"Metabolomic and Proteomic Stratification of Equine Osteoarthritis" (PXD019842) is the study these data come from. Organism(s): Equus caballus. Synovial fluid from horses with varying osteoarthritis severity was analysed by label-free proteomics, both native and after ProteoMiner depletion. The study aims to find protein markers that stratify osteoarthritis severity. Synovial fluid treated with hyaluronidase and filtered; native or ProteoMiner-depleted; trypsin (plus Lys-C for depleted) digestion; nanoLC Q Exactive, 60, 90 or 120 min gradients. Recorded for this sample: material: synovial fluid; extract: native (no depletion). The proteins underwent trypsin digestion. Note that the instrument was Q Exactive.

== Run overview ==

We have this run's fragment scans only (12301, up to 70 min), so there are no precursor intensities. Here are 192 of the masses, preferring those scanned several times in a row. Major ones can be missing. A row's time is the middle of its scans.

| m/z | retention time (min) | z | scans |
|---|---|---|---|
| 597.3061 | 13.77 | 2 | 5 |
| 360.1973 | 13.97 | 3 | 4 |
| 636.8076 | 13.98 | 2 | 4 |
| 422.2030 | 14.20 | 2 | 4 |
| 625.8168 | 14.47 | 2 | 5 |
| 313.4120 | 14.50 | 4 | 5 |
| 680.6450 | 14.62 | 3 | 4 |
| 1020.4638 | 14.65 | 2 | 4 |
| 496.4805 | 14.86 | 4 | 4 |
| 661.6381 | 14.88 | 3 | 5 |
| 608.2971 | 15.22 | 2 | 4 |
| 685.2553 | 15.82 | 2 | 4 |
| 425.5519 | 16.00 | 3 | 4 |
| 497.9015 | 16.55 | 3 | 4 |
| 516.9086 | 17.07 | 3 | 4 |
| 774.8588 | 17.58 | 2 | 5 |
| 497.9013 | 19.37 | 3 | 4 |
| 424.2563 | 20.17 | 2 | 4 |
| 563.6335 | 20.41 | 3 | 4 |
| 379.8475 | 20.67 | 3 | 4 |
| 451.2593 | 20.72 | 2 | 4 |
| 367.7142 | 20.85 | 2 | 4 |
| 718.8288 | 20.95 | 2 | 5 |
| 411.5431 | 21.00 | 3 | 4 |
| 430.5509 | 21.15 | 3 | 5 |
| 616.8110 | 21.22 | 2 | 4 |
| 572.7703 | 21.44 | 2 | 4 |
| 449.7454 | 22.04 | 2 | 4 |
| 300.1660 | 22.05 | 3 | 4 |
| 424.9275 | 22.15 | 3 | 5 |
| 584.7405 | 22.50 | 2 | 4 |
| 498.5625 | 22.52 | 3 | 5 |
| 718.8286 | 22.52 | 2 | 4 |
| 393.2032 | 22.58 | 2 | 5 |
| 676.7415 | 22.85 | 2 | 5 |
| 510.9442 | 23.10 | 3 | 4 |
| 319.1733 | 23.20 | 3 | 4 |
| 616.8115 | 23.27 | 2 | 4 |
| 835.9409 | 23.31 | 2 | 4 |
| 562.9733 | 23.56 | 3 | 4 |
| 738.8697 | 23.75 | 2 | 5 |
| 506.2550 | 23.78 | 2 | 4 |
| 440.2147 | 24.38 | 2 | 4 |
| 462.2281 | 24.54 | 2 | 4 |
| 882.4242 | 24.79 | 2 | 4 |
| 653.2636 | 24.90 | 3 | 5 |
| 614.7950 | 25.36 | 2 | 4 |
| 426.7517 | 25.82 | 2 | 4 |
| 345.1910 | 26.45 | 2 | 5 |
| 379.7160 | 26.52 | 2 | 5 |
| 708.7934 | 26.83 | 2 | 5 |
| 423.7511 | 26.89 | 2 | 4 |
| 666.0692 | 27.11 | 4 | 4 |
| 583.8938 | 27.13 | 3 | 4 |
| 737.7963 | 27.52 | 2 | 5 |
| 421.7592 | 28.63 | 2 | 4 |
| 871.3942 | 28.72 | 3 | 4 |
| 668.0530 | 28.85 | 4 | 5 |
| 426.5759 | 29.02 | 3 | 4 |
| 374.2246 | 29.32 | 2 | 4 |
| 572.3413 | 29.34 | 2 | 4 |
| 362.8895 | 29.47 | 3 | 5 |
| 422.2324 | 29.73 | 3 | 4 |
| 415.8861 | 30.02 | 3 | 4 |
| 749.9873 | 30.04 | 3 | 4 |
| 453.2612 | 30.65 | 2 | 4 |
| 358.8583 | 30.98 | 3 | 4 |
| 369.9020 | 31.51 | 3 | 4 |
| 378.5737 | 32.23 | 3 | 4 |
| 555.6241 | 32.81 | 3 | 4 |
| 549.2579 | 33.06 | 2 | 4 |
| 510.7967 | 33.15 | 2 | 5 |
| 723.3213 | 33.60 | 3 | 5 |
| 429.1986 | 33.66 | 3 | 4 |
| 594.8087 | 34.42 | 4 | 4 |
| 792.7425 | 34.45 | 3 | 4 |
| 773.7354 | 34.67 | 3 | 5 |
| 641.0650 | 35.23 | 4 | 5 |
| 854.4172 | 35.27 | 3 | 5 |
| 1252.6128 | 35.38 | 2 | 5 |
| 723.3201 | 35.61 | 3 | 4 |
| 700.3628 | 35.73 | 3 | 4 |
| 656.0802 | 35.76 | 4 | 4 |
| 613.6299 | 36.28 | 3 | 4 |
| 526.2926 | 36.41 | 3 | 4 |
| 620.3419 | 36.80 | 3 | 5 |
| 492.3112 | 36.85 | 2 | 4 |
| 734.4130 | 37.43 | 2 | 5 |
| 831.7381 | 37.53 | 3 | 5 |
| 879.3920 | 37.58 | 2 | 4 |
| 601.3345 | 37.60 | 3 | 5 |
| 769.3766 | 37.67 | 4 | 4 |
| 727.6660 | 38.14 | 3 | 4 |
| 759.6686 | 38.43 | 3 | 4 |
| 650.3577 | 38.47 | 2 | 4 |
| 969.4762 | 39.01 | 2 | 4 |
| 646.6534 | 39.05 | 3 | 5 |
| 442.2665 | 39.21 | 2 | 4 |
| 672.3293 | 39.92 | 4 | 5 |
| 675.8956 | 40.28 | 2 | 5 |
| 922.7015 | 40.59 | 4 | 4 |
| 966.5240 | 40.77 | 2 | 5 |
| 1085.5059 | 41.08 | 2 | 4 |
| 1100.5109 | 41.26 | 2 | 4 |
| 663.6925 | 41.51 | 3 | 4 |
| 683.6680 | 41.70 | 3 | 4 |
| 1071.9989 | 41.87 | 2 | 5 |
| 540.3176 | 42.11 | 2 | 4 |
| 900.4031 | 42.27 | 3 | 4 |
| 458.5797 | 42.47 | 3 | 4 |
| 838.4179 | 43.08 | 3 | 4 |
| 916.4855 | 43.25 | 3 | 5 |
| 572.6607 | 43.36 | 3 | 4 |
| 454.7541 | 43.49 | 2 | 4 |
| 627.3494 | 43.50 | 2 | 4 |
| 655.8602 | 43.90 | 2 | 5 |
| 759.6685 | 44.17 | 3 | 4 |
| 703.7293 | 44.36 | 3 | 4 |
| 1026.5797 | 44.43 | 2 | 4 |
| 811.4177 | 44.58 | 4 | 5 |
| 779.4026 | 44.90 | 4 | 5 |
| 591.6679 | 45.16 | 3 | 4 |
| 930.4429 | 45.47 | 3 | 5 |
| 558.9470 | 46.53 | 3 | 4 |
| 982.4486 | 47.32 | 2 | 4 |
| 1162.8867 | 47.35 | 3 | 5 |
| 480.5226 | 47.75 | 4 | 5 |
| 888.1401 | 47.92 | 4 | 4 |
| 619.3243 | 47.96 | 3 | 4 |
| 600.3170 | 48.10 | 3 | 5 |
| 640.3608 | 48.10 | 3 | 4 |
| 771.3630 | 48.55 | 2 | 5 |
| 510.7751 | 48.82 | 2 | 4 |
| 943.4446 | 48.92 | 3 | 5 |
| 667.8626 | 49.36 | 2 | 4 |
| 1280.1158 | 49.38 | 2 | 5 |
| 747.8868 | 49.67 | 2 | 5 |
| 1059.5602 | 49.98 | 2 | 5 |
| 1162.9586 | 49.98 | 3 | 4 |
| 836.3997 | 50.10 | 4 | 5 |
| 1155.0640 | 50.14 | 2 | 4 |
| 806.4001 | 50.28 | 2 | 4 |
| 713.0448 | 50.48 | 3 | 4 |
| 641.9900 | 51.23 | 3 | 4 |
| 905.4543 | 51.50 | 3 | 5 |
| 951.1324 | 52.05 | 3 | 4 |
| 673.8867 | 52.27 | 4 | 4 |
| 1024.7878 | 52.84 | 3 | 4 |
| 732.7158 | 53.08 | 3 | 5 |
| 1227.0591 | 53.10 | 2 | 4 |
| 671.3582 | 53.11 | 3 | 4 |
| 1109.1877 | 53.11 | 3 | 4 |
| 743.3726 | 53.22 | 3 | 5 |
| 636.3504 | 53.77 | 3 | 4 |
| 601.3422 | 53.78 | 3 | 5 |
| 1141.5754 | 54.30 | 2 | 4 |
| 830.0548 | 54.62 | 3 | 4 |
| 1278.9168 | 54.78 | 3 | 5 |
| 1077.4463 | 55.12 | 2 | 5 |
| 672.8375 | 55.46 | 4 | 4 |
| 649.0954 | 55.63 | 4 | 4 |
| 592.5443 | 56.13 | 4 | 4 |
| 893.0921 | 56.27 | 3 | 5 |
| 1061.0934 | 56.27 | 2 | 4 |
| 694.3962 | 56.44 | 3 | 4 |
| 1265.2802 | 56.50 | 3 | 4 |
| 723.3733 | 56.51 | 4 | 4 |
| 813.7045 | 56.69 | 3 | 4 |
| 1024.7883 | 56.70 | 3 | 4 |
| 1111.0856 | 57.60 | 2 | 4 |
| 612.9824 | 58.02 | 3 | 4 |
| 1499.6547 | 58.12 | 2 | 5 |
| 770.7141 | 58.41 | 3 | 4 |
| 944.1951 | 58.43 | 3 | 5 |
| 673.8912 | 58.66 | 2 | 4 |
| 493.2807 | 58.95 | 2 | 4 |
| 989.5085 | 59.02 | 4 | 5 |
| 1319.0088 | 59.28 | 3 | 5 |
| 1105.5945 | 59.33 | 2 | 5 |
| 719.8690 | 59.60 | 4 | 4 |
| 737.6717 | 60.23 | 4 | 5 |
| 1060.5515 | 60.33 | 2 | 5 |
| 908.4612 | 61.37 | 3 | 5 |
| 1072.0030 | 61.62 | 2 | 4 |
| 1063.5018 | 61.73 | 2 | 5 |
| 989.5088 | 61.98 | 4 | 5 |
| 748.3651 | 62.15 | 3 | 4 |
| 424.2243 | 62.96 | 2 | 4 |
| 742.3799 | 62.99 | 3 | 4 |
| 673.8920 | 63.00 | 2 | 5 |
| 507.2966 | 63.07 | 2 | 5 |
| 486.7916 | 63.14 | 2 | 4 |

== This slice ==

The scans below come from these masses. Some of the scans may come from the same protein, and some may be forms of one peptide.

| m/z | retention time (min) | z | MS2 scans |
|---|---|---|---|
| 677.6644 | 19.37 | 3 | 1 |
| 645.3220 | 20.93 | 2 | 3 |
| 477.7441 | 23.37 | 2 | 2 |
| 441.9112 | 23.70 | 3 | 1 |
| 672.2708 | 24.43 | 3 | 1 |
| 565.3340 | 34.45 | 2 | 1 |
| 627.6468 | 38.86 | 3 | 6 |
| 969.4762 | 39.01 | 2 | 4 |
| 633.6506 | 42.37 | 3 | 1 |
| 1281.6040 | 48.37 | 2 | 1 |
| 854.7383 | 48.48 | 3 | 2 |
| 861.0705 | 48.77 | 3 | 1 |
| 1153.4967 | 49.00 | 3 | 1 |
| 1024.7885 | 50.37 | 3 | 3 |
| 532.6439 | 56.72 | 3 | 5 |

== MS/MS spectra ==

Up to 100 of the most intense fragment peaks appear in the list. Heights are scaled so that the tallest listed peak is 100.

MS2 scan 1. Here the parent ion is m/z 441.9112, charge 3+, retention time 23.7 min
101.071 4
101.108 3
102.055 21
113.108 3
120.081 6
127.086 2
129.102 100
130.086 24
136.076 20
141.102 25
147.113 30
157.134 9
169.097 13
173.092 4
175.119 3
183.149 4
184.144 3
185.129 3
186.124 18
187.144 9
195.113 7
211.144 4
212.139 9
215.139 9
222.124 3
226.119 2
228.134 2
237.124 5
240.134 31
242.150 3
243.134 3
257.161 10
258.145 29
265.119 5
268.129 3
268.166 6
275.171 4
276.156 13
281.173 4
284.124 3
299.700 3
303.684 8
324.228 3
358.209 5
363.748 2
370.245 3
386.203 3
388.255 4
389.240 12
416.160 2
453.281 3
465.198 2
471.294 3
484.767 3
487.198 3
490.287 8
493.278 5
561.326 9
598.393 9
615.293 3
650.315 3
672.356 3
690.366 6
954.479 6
Marked peaks:
  147.113 y1
  276.156 y2
  389.240 y3
  490.287 y4
  561.326 y5
  690.366 y6
  954.479 y8
  242.150 b2
  370.245 b3
  471.294 b4
  129.102 y1-H2O
  130.086 y1-NH3
  258.145 y2-H2O
  672.356 y6-H2O
  453.281 b4-H2O
  465.198 internal TYEA
  101.108 Imm-K
  102.055 Imm-E
  136.076 Imm-Y
Peptide: [Carbamidomethyl]-IAKTYEATLEK
Reliability: favoured
Other contenders: IAK[Carbamidomethyl]TYEATLEK (outside chance)
The doubt is over which residue is modified.
From: Albumin (ALB, P35747), if the peptide is right

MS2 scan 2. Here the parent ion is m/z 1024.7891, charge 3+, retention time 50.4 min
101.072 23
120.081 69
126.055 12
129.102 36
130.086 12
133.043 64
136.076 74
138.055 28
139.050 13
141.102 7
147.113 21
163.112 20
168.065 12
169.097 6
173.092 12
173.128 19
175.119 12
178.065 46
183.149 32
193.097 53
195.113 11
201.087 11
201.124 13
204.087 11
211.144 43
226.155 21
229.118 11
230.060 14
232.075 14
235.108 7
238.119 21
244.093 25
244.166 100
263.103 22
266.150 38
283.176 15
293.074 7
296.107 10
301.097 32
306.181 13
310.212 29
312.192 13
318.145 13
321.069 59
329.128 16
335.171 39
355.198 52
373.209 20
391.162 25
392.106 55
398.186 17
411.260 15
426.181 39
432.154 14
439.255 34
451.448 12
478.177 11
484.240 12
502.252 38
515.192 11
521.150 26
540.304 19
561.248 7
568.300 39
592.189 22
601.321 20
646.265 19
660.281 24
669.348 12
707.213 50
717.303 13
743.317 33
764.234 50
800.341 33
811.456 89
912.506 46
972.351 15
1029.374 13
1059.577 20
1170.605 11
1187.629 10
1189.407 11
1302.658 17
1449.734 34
Marked peaks:
  147.113 y1
  244.166 y2
  373.209 y3
  502.252 y4
  601.321 y5
  811.456 y7
  912.506 y8
  1059.577 y9
  1187.629 y10
  1302.658 y11
  1449.734 y12
  321.069 b2
  392.106 b3
  521.150 b4
  592.189 b5
  764.234 b6
  1029.374 b9
  1189.407 b10
  129.102 y1-H2O
  130.086 y1-NH3
  226.155 y2-H2O
  355.198 y3-H2O
  484.240 y4-H2O
  1170.605 y10-NH3
  133.043 a1
  293.074 a2
  141.102 internal PA-CO
  169.097 internal PA
  173.092 internal AT
  173.128 internal TV-CO
  183.149 internal PL-CO
  195.113 internal PP
  201.087 internal AE
  201.124 internal TV
  211.144 internal PL
  229.118 internal VE
  232.075 internal C[Carbamidomethyl]A
  235.108 internal YA
  244.093 internal AD[Carbamidomethyl]
  263.103 internal FD
  266.150 internal PPA
  310.212 internal PLV
  312.192 internal TPL
  329.128 internal PAC[Carbamidomethyl]
  391.162 internal FDQ
  411.260 internal TPLV
  426.181 internal PPAC[Carbamidomethyl]
  432.154 internal C[Carbamidomethyl]AEA
  439.255 internal PLVE
  568.300 internal PLVEE
  660.281 internal PPAC[Carbamidomethyl]YA
  101.072 Imm-Q
  120.081 Imm-F
  136.076 Imm-Y
Peptide: C[Carbamidomethyl]C[Carbamidomethyl]AEAD[Carbamidomethyl]PPAC[Carbamidomethyl]YATVFDQFTPLVEEPK
Reliability: favoured
Other contenders: nothing close
From: a variant or close relative of Albumin (ALB, P35747), if the peptide is right

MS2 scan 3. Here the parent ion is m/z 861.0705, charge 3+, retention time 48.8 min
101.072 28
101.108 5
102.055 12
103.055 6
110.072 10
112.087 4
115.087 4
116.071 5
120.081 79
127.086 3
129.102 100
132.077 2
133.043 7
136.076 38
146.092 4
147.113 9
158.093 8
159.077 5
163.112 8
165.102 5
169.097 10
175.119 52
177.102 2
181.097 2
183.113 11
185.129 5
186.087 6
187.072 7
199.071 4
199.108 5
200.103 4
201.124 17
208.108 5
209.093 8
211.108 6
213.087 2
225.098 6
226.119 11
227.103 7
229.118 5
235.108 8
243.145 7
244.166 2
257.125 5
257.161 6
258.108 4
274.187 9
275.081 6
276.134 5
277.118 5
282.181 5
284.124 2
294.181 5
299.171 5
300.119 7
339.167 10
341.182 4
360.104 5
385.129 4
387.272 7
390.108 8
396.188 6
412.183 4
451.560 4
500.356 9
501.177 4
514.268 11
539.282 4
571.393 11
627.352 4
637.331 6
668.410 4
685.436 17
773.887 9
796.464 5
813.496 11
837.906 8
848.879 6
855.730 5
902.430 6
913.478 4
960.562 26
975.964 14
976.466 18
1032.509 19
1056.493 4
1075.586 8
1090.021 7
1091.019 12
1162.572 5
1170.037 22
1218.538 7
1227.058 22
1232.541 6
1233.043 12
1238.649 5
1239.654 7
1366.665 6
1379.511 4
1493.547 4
Marked peaks:
  175.119 y1
  274.187 y2
  387.272 y3
  500.356 y4
  571.393 y5
  685.436 y6
  813.496 y7
  960.562 y8
  1075.586 y9
  1238.649 y10
  837.906 y14²⁺
  902.430 y15²⁺
  975.964 y16²⁺
  1032.509 y17²⁺
  1090.021 y18²⁺
  1170.037 y19²⁺
  1227.058 y20²⁺
  243.145 b2
  158.093 y1-NH3
  257.161 y2-NH3
  668.410 y6-NH3
  796.464 y7-NH3
  1218.538 y20-NH3²⁺
  226.119 b2-NH3
  501.177 b4-NH3
  101.108 a1
  159.077 internal GE-CO
  185.129 internal AL
  186.087 internal NA
  187.072 internal GE
  201.124 internal DL-CO
  229.118 internal DL
  275.081 internal NC[Carbamidomethyl]
  276.134 internal FQ
  277.118 internal FE
  299.171 internal NAL
  390.108 internal NC[Carbamidomethyl]D
  101.072 Imm-Q
  102.055 Imm-E
  112.087 Imm-R-NH3
  120.081 Imm-F
  133.043 Imm-C(cam)
  136.076 Imm-Y
  976.466 y16²⁺ M+1
  1239.654 y10 M+1
Peptide: KNC[Carbamidomethyl]DLFEEVGEYDFQNALIVR with a sodium ion in place of a proton (+21.982 Da) (unlocalised)
Reliability: probable
Other contenders: nothing close
From: Albumin (ALB, P35747)

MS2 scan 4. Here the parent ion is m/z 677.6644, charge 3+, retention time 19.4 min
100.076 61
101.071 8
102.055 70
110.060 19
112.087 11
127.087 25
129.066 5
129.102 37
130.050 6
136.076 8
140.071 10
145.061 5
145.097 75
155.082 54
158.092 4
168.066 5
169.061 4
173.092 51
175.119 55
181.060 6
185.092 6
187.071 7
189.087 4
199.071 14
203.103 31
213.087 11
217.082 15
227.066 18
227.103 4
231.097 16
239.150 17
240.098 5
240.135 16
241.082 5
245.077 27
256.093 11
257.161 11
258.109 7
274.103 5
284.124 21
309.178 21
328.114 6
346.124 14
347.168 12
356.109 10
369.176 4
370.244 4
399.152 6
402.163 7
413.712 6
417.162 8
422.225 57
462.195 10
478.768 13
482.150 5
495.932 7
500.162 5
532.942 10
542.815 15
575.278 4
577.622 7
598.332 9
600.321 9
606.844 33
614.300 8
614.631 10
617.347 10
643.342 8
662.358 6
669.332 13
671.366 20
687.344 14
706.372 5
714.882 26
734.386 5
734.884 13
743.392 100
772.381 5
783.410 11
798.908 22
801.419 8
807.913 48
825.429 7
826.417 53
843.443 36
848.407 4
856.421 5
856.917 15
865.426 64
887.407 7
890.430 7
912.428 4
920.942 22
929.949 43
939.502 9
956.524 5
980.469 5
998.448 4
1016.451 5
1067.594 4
Marked peaks:
  175.119 y1
  617.347 y5
  309.178 y5²⁺
  843.443 y7
  422.225 y7²⁺
  956.524 y8
  478.768 y8²⁺
  542.815 y9²⁺
  606.844 y10²⁺
  671.366 y11²⁺
  714.882 y12²⁺
  743.392 y13²⁺
  807.913 y14²⁺
  865.426 y15²⁺
  929.949 y16²⁺
  980.469 y17²⁺
  173.092 b2
  417.162 b4
  158.092 y1-NH3
  600.321 y5-NH3
  825.429 y7-H2O
  826.417 y7-NH3
  413.712 y7-NH3²⁺
  939.502 y8-NH3
  1067.594 y9-NH3
  598.332 y10-NH3²⁺
  662.358 y11-H2O²⁺
  706.372 y12-NH3²⁺
  734.386 y13-H2O²⁺
  734.884 y13-NH3²⁺
  798.908 y14-H2O²⁺
  856.421 y15-H2O²⁺
  856.917 y15-NH3²⁺
  920.942 y16-H2O²⁺
  155.082 b2-H2O
  284.124 b3-H2O
  399.152 b4-H2O
  145.097 a2
  145.061 internal GS
  169.061 internal EG-H2O
  187.071 internal EG
  189.087 internal SE-CO
  199.071 internal SE-H2O
  203.103 internal TE-CO
  213.087 internal TE-H2O
  217.082 internal SE
  227.066 internal ED-H2O
  227.103 internal PE
  231.097 internal TE
  240.098 internal EQ-H2O
  245.077 internal ED
  256.093 internal EGS-H2O
  257.161 internal QK
  258.109 internal EQ
  274.103 internal EGS
  328.114 internal TED-H2O
  346.124 internal TED
  370.244 internal QKI
  402.163 internal GSEQ
  669.332 internal PEATNR
  101.071 Imm-Q
  102.055 Imm-E
  112.087 Imm-R-NH3
Peptide: ATEDEGSEQKIPEATNRR
Reliability: secure
Other contenders: nothing close
From: Antithrombin-III (SERPINC1, A0A9L0S3J2)

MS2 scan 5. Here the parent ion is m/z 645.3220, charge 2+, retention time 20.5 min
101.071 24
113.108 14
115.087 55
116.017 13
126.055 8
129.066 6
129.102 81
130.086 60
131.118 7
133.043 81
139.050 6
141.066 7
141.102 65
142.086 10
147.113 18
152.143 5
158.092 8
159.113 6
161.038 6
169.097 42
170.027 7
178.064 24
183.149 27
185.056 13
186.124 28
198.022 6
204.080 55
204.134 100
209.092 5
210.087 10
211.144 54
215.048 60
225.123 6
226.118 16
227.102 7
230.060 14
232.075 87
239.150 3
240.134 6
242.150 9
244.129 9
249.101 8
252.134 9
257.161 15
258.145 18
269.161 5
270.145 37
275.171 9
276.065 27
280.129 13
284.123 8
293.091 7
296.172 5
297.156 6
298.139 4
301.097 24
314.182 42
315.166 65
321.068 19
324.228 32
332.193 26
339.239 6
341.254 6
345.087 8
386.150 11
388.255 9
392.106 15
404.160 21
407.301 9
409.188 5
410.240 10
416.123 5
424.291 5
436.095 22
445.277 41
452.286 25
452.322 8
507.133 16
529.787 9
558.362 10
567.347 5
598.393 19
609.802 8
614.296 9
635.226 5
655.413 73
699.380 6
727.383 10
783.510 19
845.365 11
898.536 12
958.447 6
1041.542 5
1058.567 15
Marked peaks: no ion series assigned
Peptide: unidentified

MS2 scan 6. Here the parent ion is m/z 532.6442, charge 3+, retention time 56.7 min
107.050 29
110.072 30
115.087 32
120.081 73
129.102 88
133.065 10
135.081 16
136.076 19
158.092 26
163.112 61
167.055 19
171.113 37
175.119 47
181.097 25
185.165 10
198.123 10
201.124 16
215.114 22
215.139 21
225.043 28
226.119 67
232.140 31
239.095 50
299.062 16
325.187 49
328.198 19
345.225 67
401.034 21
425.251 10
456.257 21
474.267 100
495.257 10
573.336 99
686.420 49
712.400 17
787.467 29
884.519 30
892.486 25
Marked peaks:
  175.119 y1
  232.140 y2
  345.225 y3
  474.267 y4
  573.336 y5
  686.420 y6
  787.467 y7
  884.519 y8
  425.251 b4
  712.400 b7
  158.092 y1-NH3
  215.114 y2-NH3
  328.198 y3-NH3
  456.257 y4-H2O
  892.486 b9-H2O
  171.113 internal IG
  198.123 internal PQ-CO
  215.139 internal TL
  226.119 internal PQ
  325.187 internal PQV
Peptide: KAPQVSTPTLVEIGR
Reliability: secure
Other contenders: nothing close
From: Albumin (ALB, P35747)

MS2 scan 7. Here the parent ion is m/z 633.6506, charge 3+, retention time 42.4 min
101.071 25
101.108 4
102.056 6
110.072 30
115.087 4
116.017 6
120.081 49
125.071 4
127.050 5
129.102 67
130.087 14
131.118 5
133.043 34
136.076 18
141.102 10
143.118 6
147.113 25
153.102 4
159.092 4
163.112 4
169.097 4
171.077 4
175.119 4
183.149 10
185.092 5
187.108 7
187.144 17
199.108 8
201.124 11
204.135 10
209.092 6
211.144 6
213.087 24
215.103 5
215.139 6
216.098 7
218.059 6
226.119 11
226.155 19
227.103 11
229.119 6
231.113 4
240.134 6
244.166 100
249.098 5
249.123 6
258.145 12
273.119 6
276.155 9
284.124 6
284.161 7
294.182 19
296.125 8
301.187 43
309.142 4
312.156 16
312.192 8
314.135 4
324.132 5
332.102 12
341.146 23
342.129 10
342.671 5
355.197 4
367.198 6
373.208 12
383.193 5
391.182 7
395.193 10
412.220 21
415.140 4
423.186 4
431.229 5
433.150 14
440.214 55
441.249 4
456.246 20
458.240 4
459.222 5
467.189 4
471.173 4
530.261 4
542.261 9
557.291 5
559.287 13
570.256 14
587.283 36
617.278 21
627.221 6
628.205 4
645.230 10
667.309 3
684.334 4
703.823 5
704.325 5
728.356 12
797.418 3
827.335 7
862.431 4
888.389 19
Marked peaks:
  147.113 y1
  244.166 y2
  456.246 y4
  557.291 y5
  728.356 y7
  888.389 y8
  226.119 b2
  341.146 b3
  440.214 b4
  587.283 b5
  684.334 b6
  797.418 b7
  129.102 y1-H2O
  130.087 y1-NH3
  226.155 y2-H2O
  101.071 a1
  412.220 a4
  559.287 a5
  273.119 internal GNT
  294.182 internal PLT-H2O
  296.125 internal TPD-H2O
  312.156 internal PDV
  312.192 internal PLT
  314.135 internal TPD
  332.102 internal C[Carbamidomethyl]GN
  433.150 internal C[Carbamidomethyl]GNT
  459.222 internal PDVF
  101.108 Imm-K
  120.081 Imm-F
  133.043 Imm-C(cam)
Peptide: [Carbamidomethyl]-APDVFPLTIC[Carbamidomethyl]GNTPDPK
Reliability: favoured
Other contenders: nothing close
From: Immunoglobulin heavy constant mu (IGHM, H9GZQ9), if the peptide is right

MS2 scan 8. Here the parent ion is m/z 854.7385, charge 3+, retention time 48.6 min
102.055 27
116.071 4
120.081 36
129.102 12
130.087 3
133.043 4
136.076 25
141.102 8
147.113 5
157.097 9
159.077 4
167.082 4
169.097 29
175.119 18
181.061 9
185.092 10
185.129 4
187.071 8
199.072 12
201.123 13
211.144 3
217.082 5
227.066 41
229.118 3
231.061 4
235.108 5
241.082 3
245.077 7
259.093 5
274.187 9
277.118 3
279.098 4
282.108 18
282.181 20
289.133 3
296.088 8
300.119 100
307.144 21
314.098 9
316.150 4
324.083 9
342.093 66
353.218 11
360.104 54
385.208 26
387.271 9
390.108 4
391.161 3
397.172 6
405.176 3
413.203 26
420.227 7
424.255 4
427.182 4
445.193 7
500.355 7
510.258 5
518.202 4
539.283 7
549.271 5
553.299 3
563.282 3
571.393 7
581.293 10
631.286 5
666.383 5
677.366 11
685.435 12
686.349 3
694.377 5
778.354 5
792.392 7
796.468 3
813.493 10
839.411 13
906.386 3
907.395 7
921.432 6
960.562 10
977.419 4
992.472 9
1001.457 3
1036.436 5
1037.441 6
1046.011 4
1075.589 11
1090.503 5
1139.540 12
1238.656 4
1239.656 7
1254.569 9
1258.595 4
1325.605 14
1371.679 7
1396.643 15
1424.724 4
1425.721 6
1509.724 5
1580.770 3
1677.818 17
Marked peaks:
  147.113 y1
  307.144 y2
  420.227 y3
  549.271 y4
  677.366 y5
  792.392 y6
  921.432 y7
  992.472 y8
  1139.540 y9
  1254.569 y10
  1325.605 y11
  1396.643 y12
  1509.724 y13
  1580.770 y14
  1677.818 y15
  839.411 y15²⁺
  245.077 b2
  360.104 b3
  129.102 y1-H2O
  130.087 y1-NH3
  289.133 y2-H2O
  227.066 b2-H2O
  342.093 b3-H2O
  102.055 a1
  217.082 a2
  282.108 internal PSD-H2O
  282.181 internal LPA
  300.119 internal PSD
  316.150 internal SDL
  353.218 internal PALA
  405.176 internal AADF
  413.203 internal DLPS
  424.255 internal PALAA
  510.258 internal PSDLP
  539.283 internal PALAAD
  581.293 internal PSDLPA
  120.081 Imm-F
  133.043 Imm-C(cam)
Peptide: EDDLPSDLPALAADFAEDKEIC[Carbamidomethyl]K
Reliability: secure
Other contenders: nothing close
From: Albumin (ALB, P35747)
Probably mixed in: KNC[Carbamidomethyl]DLFEEVGEYDFQNALIVR [z=3] - y1 175.119, y2 274.187, y3 387.271, y4 500.355, b4 518.202, y5 571.393, b5 631.286, y6 685.435, b6 778.354, y7 813.493, b7 907.395, y8 960.562, b8 1036.436, y9 1075.589, y10 1238.656, y12 1424.724

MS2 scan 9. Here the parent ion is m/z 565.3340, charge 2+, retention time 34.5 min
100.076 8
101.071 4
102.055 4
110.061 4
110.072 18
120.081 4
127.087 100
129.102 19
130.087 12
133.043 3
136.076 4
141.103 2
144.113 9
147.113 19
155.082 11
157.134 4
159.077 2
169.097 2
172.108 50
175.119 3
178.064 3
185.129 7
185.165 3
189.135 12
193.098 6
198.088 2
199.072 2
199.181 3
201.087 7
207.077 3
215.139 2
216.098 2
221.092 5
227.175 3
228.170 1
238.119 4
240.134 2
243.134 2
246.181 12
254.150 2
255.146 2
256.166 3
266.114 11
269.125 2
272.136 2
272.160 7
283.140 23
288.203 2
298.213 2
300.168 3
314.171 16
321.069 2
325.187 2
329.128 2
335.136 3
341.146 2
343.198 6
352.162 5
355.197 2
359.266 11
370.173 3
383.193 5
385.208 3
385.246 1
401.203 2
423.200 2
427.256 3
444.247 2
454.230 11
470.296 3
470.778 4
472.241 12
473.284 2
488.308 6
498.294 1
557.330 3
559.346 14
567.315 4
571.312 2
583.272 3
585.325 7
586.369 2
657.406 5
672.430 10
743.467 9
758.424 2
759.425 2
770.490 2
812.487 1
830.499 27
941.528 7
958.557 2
Marked peaks:
  147.113 y1
  246.181 y2
  359.266 y3
  488.308 y4
  559.346 y5
  672.430 y6
  743.467 y7
  830.499 y8
  958.557 y9
  172.108 b1
  300.168 b2
  129.102 y1-H2O
  130.087 y1-NH3
  228.170 y2-H2O
  470.296 y4-H2O
  812.487 y8-H2O
  941.528 y9-NH3
  470.778 y9-H2O²⁺
  283.140 b2-NH3
  370.173 b3-NH3
  144.113 a1
  254.150 internal SAL-H2O
  256.166 internal ALA
  272.160 internal SAL
  314.171 internal LAE
  343.198 internal SALA
  385.208 internal ALAE
  427.256 internal LAEL
  101.071 Imm-Q
  102.055 Imm-E
Peptide: [Carbamyl]-KQSALAELVK
Reliability: probable
Other contenders: nothing close
From: Albumin (ALB, P35747)

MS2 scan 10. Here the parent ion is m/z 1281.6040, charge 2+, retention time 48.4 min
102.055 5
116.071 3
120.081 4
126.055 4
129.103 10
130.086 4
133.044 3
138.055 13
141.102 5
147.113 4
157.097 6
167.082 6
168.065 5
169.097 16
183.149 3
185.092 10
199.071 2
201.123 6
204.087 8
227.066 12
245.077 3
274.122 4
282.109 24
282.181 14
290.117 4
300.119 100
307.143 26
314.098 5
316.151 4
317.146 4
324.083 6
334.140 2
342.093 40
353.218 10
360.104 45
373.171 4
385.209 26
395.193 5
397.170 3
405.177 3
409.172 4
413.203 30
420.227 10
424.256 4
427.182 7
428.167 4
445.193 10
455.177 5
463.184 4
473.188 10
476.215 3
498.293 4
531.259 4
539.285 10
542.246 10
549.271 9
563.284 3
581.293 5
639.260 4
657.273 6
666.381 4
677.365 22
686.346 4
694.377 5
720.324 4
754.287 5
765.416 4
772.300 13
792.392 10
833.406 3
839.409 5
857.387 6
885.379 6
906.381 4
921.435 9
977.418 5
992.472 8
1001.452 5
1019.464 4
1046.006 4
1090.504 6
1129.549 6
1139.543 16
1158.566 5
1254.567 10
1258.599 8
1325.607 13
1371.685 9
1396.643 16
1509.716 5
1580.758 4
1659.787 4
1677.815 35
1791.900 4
The same neutral mass as scan 8, in a different charge state and at about the same time. Recurring here: scan 8's y9, y10, y11, y12, y13, y14, y15 and y15²⁺.
Marked peaks:
  147.113 y1
  307.143 y2
  420.227 y3
  549.271 y4
  677.365 y5
  792.392 y6
  921.435 y7
  992.472 y8
  1139.543 y9
  1254.567 y10
  1325.607 y11
  1396.643 y12
  1509.716 y13
  1580.758 y14
  1677.815 y15
  839.409 y15²⁺
  245.077 b2
  360.104 b3
  473.188 b4
  657.273 b6
  772.300 b7
  885.379 b8
  129.103 y1-H2O
  130.086 y1-NH3
  290.117 y2-NH3
  531.259 y4-H2O
  227.066 b2-H2O
  342.093 b3-H2O
  455.177 b4-H2O
  639.260 b6-H2O
  754.287 b7-H2O
  102.055 a1
  445.193 a4
  857.387 a8
  141.102 internal PA-CO
  157.097 internal PS-CO
  167.082 internal PS-H2O
  169.097 internal PA
  185.092 internal PS
  274.122 internal IC[Carbamidomethyl]
  282.109 internal PSD-H2O
  282.181 internal LPA
  300.119 internal PSD
  316.151 internal SDL
  334.140 internal ADF
  353.218 internal PALA
  373.171 internal EDK
  405.177 internal AADF
  413.203 internal DLPS
  424.256 internal PALAA
  463.184 internal DFAE
  539.285 internal PALAAD
  581.293 internal PSDLPA
  120.081 Imm-F
  133.044 Imm-C(cam)
Peptide: EDDLPSDLPALAADFAEDKEIC[Carbamidomethyl]K
Reliability: secure
Other contenders: nothing close
From: Albumin (ALB, P35747)

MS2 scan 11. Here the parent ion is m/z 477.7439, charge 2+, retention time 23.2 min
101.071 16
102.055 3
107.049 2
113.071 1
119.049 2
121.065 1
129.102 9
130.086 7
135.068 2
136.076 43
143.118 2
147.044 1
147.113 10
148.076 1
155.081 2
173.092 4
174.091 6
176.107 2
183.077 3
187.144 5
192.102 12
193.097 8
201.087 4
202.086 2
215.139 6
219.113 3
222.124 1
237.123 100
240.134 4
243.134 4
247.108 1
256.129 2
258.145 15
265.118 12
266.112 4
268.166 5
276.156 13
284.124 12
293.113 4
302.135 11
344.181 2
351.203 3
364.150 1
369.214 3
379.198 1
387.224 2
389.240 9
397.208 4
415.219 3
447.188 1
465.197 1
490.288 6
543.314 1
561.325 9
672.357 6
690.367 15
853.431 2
Marked peaks:
  147.113 y1
  276.156 y2
  389.240 y3
  490.288 y4
  561.325 y5
  690.367 y6
  853.431 y7
  265.118 b2
  465.197 b4
  129.102 y1-H2O
  130.086 y1-NH3
  258.145 y2-H2O
  543.314 y5-H2O
  672.357 y6-H2O
  247.108 b2-H2O
  447.188 b4-H2O
  237.123 a2
  155.081 internal AT-H2O
  173.092 internal AT
  183.077 internal EA-H2O
  187.144 internal TL-CO
  201.087 internal EA
  215.139 internal TL
  243.134 internal LE
  284.124 internal EAT-H2O
  293.113 internal YE
  302.135 internal EAT
  344.181 internal TLE
  364.150 internal YEA
  415.219 internal EATL
  102.055 Imm-E
  136.076 Imm-Y
Peptide: TYEATLEK
Reliability: secure
Other contenders: nothing close
From: Albumin (ALB, P35747)

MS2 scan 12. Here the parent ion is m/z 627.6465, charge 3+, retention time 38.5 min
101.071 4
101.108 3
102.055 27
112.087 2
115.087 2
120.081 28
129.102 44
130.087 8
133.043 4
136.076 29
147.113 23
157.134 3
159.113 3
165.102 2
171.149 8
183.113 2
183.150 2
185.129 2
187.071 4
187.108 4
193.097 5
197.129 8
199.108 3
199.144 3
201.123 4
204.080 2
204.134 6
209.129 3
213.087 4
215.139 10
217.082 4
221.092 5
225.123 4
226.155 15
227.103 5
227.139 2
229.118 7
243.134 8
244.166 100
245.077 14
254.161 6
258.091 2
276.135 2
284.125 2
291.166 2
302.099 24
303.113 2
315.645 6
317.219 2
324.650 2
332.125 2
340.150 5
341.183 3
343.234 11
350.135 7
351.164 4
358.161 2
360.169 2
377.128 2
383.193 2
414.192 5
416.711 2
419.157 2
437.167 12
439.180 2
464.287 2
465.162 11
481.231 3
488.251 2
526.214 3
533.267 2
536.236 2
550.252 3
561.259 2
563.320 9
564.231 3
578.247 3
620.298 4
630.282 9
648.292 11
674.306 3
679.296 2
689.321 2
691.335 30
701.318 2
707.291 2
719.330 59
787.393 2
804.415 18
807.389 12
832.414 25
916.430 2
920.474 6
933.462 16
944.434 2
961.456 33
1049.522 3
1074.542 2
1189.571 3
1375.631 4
Marked peaks:
  147.113 y1
  244.166 y2
  343.234 y3
  563.320 y5
  807.389 y7
  920.474 y8
  1049.522 y9
  254.161 b2
  414.192 b3
  561.259 b4
  648.292 b5
  324.650 b5²⁺
  719.330 b6
  360.169 b6²⁺
  832.414 b7
  416.711 b7²⁺
  961.456 b8
  481.231 b8²⁺
  1074.542 b9
  1189.571 b10
  1375.631 b12
  129.102 y1-H2O
  130.087 y1-NH3
  226.155 y2-H2O
  227.139 y2-NH3
  630.282 b5-H2O
  315.645 b5-H2O²⁺
  701.318 b6-H2O
  351.164 b6-H2O²⁺
  944.434 b8-NH3
  533.267 a4
  620.298 a5
  691.335 a6
  804.415 a7
  933.462 a8
  157.134 internal AL-CO
  185.129 internal AL
  187.071 internal EG
  193.097 internal GY-CO
  197.129 internal VP
  201.123 internal LD-CO
  215.139 internal LE-CO
  217.082 internal DE-CO
  221.092 internal GY
  225.123 internal LE-H2O
  229.118 internal LD
  243.134 internal LE
  245.077 internal DE
  258.091 internal PC[Carbamidomethyl]
  302.099 internal DEG
  332.125 internal EGY-H2O
  340.150 internal ELD-H2O
  350.135 internal EGY
  358.161 internal ELD
  465.162 internal DEGY
  101.108 Imm-K
  102.055 Imm-E
  112.087 Imm-R-NH3
  120.081 Imm-F
  133.043 Imm-C(cam)
  136.076 Imm-Y
Peptide: RPC[Carbamidomethyl]FSALELDEGYVPK
Reliability: secure
Other contenders: nothing close
From: Albumin (ALB, P35747)

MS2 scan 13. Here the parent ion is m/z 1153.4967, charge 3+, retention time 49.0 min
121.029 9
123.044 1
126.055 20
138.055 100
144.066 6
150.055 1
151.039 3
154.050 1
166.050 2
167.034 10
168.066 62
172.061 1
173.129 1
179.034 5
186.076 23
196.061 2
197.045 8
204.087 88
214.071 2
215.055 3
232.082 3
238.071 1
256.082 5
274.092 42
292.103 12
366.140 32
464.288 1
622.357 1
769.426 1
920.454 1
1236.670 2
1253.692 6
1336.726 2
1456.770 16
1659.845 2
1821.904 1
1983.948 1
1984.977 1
Marked peaks:
  464.288 y4
  622.357 y6
  769.426 y7
  920.454 b9-NH3
  173.129 a2
  138.055 HexNAc fragment
  144.066 HexNAc fragment
  168.066 HexNAc-2H2O
  186.076 HexNAc-H2O
  204.087 HexNAc
  274.092 NeuAc-H2O
  292.103 NeuAc
  366.140 HexHexNAc
  1253.692 Y0
  1456.770 Y1
  1659.845 Y2
  1821.904 Y3
  1983.948 Y4
Peptide: TVLGN[Glycan:HexNAc4Hex5NeuAc2]FSAFVAK
Reliability: probable
Other contenders: nothing close
From: Albumin (ALB, P35747)

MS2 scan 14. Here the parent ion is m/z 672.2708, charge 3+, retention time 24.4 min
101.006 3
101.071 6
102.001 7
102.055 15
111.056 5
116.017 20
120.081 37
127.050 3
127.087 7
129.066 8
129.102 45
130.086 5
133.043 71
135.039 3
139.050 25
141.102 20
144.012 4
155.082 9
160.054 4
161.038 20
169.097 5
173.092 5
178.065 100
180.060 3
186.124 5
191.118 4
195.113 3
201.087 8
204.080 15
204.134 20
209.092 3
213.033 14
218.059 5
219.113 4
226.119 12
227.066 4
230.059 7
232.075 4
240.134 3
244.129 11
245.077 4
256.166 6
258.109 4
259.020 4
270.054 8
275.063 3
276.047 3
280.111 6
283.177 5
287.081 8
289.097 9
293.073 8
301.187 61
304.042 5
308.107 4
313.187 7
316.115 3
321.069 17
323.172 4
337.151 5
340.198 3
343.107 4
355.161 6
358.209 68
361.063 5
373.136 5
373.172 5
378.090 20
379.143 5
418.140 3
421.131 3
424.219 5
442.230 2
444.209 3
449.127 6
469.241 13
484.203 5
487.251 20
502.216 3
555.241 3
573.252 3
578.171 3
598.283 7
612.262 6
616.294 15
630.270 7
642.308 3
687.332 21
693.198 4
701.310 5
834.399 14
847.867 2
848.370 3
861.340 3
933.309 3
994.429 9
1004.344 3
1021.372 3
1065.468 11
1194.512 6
Marked peaks: no ion series assigned
Peptide: not identified

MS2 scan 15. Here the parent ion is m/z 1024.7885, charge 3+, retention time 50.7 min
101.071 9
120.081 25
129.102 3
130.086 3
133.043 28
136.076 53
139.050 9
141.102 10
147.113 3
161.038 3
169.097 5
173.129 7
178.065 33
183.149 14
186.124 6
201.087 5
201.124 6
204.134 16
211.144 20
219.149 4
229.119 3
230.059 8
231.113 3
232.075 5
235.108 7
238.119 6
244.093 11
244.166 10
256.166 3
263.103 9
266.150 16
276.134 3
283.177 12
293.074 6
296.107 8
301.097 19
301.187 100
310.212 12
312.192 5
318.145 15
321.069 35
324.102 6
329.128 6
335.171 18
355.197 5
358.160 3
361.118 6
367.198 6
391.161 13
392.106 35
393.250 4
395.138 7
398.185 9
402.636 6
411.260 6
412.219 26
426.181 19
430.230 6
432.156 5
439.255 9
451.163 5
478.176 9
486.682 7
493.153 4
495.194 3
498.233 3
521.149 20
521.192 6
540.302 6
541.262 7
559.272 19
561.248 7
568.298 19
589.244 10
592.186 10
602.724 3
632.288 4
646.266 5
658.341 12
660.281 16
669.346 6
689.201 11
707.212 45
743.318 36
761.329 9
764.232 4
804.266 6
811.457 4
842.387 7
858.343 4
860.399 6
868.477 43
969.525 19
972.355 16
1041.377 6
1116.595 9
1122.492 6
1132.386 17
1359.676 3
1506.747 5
Marked peaks:
  204.134 y1
  301.187 y2
  430.230 y3
  559.272 y4
  658.341 y5
  868.477 y7
  969.525 y8
  1116.595 y9
  1359.676 y11
  1506.747 y12
  321.069 b2
  392.106 b3
  521.149 b4
  592.186 b5
  707.212 b6
  804.266 b7
  972.355 b9
  1132.386 b10
  186.124 y1-H2O
  283.177 y2-H2O
  412.219 y3-H2O
  541.262 y4-H2O
  689.201 b6-H2O
  133.043 a1
  293.074 a2
  493.153 a4
  141.102 internal PA-CO
  169.097 internal PA
  173.129 internal TV-CO
  183.149 internal PL-CO
  201.087 internal AE
  201.124 internal TV
  211.144 internal PL
  229.119 internal VE
  232.075 internal C[Carbamidomethyl]A
  235.108 internal YA
  244.093 internal DQ
  263.103 internal FD
  266.150 internal PPA
  276.134 internal QF
  296.107 internal C[Carbamidomethyl]Y-CO
  310.212 internal PLV
  312.192 internal TPL
  324.102 internal C[Carbamidomethyl]Y
  329.128 internal PAC[Carbamidomethyl]
  358.160 internal VEE
  361.118 internal C[Carbamidomethyl]AE
  391.161 internal FDQ
  395.138 internal AC[Carbamidomethyl]Y
  411.260 internal TPLV
  426.181 internal PPAC[Carbamidomethyl]
  432.156 internal C[Carbamidomethyl]AEA
  439.255 internal PLVE
  568.298 internal PLVEE
  589.244 internal PPAC[Carbamidomethyl]Y
  660.281 internal PPAC[Carbamidomethyl]YA
  101.071 Imm-Q
  120.081 Imm-F
  136.076 Imm-Y
Peptide: C[Carbamidomethyl]C[Carbamidomethyl]AEADPPAC[Carbamidomethyl]YATVFDQFTPLVEEPK[Carbamidomethyl]
Reliability: favoured
Other contenders: nothing close
From: a variant or close relative of Albumin (ALB, P35747), if the peptide is right

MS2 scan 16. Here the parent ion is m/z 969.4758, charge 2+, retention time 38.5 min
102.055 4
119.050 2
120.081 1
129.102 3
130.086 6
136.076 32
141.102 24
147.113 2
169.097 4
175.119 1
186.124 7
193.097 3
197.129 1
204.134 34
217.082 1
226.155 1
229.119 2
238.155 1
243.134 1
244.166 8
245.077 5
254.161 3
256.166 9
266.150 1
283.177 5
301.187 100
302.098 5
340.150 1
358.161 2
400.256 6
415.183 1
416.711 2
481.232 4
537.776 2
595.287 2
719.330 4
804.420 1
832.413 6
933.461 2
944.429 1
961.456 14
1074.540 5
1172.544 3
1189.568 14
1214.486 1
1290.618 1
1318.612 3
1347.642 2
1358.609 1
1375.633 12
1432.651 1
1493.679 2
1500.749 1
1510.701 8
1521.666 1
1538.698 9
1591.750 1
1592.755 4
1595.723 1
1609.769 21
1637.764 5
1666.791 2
Marked peaks: no ion series assigned
Peptide: not identified

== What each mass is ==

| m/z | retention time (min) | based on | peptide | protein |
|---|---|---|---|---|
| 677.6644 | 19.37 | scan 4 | ATEDEGSEQKIPEATNRR | SERPINC1 |
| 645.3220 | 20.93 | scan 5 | unlabelled | - |
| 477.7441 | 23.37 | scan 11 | TYEATLEK | ALB |
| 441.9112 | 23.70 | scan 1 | [Carbamidomethyl]-IAKTYEATLEK (uncertain) | ALB, if the peptide is right |
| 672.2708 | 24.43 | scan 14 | unlabelled | - |
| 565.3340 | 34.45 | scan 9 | [Carbamyl]-KQSALAELVK | ALB |
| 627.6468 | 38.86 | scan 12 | RPC[Carbamidomethyl]FSALELDEGYVPK | ALB |
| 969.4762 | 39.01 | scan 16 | unlabelled | - |
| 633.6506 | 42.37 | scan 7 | [Carbamidomethyl]-APDVFPLTIC[Carbamidomethyl]GNTPDPK (uncertain) | IGHM, if the peptide is right |
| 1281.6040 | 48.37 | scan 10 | EDDLPSDLPALAADFAEDKEIC[Carbamidomethyl]K | ALB |
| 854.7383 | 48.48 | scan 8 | EDDLPSDLPALAADFAEDKEIC[Carbamidomethyl]K | ALB |
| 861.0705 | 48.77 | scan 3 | KNC[Carbamidomethyl]DLFEEVGEYDFQNALIVR and a sodium ion in place of a proton (+21.982 Da), position not fixed by the fragments | ALB |
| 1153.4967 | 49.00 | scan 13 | TVLGN[Glycan:HexNAc4Hex5NeuAc2]FSAFVAK | ALB |
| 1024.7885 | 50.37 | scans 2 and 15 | C[Carbamidomethyl]C[Carbamidomethyl]AEADPPAC[Carbamidomethyl]YATVFDQFTPLVEEPK[Carbamidomethyl] (uncertain) | a variant or close relative of ALB, if the peptide is right |
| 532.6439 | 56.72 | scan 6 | KAPQVSTPTLVEIGR | ALB |

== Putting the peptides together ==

- Scans 3, 6, 8, 9, 10, 11, 12 and 13: 7 peptides of Albumin (ALB, P35747). These scans cover residues 318-340, 375-382, 413-433, 437-451, 508-523, 548-557 and 569-580 of its 607 residues. Scans 1, 2 and 15 may belong here too.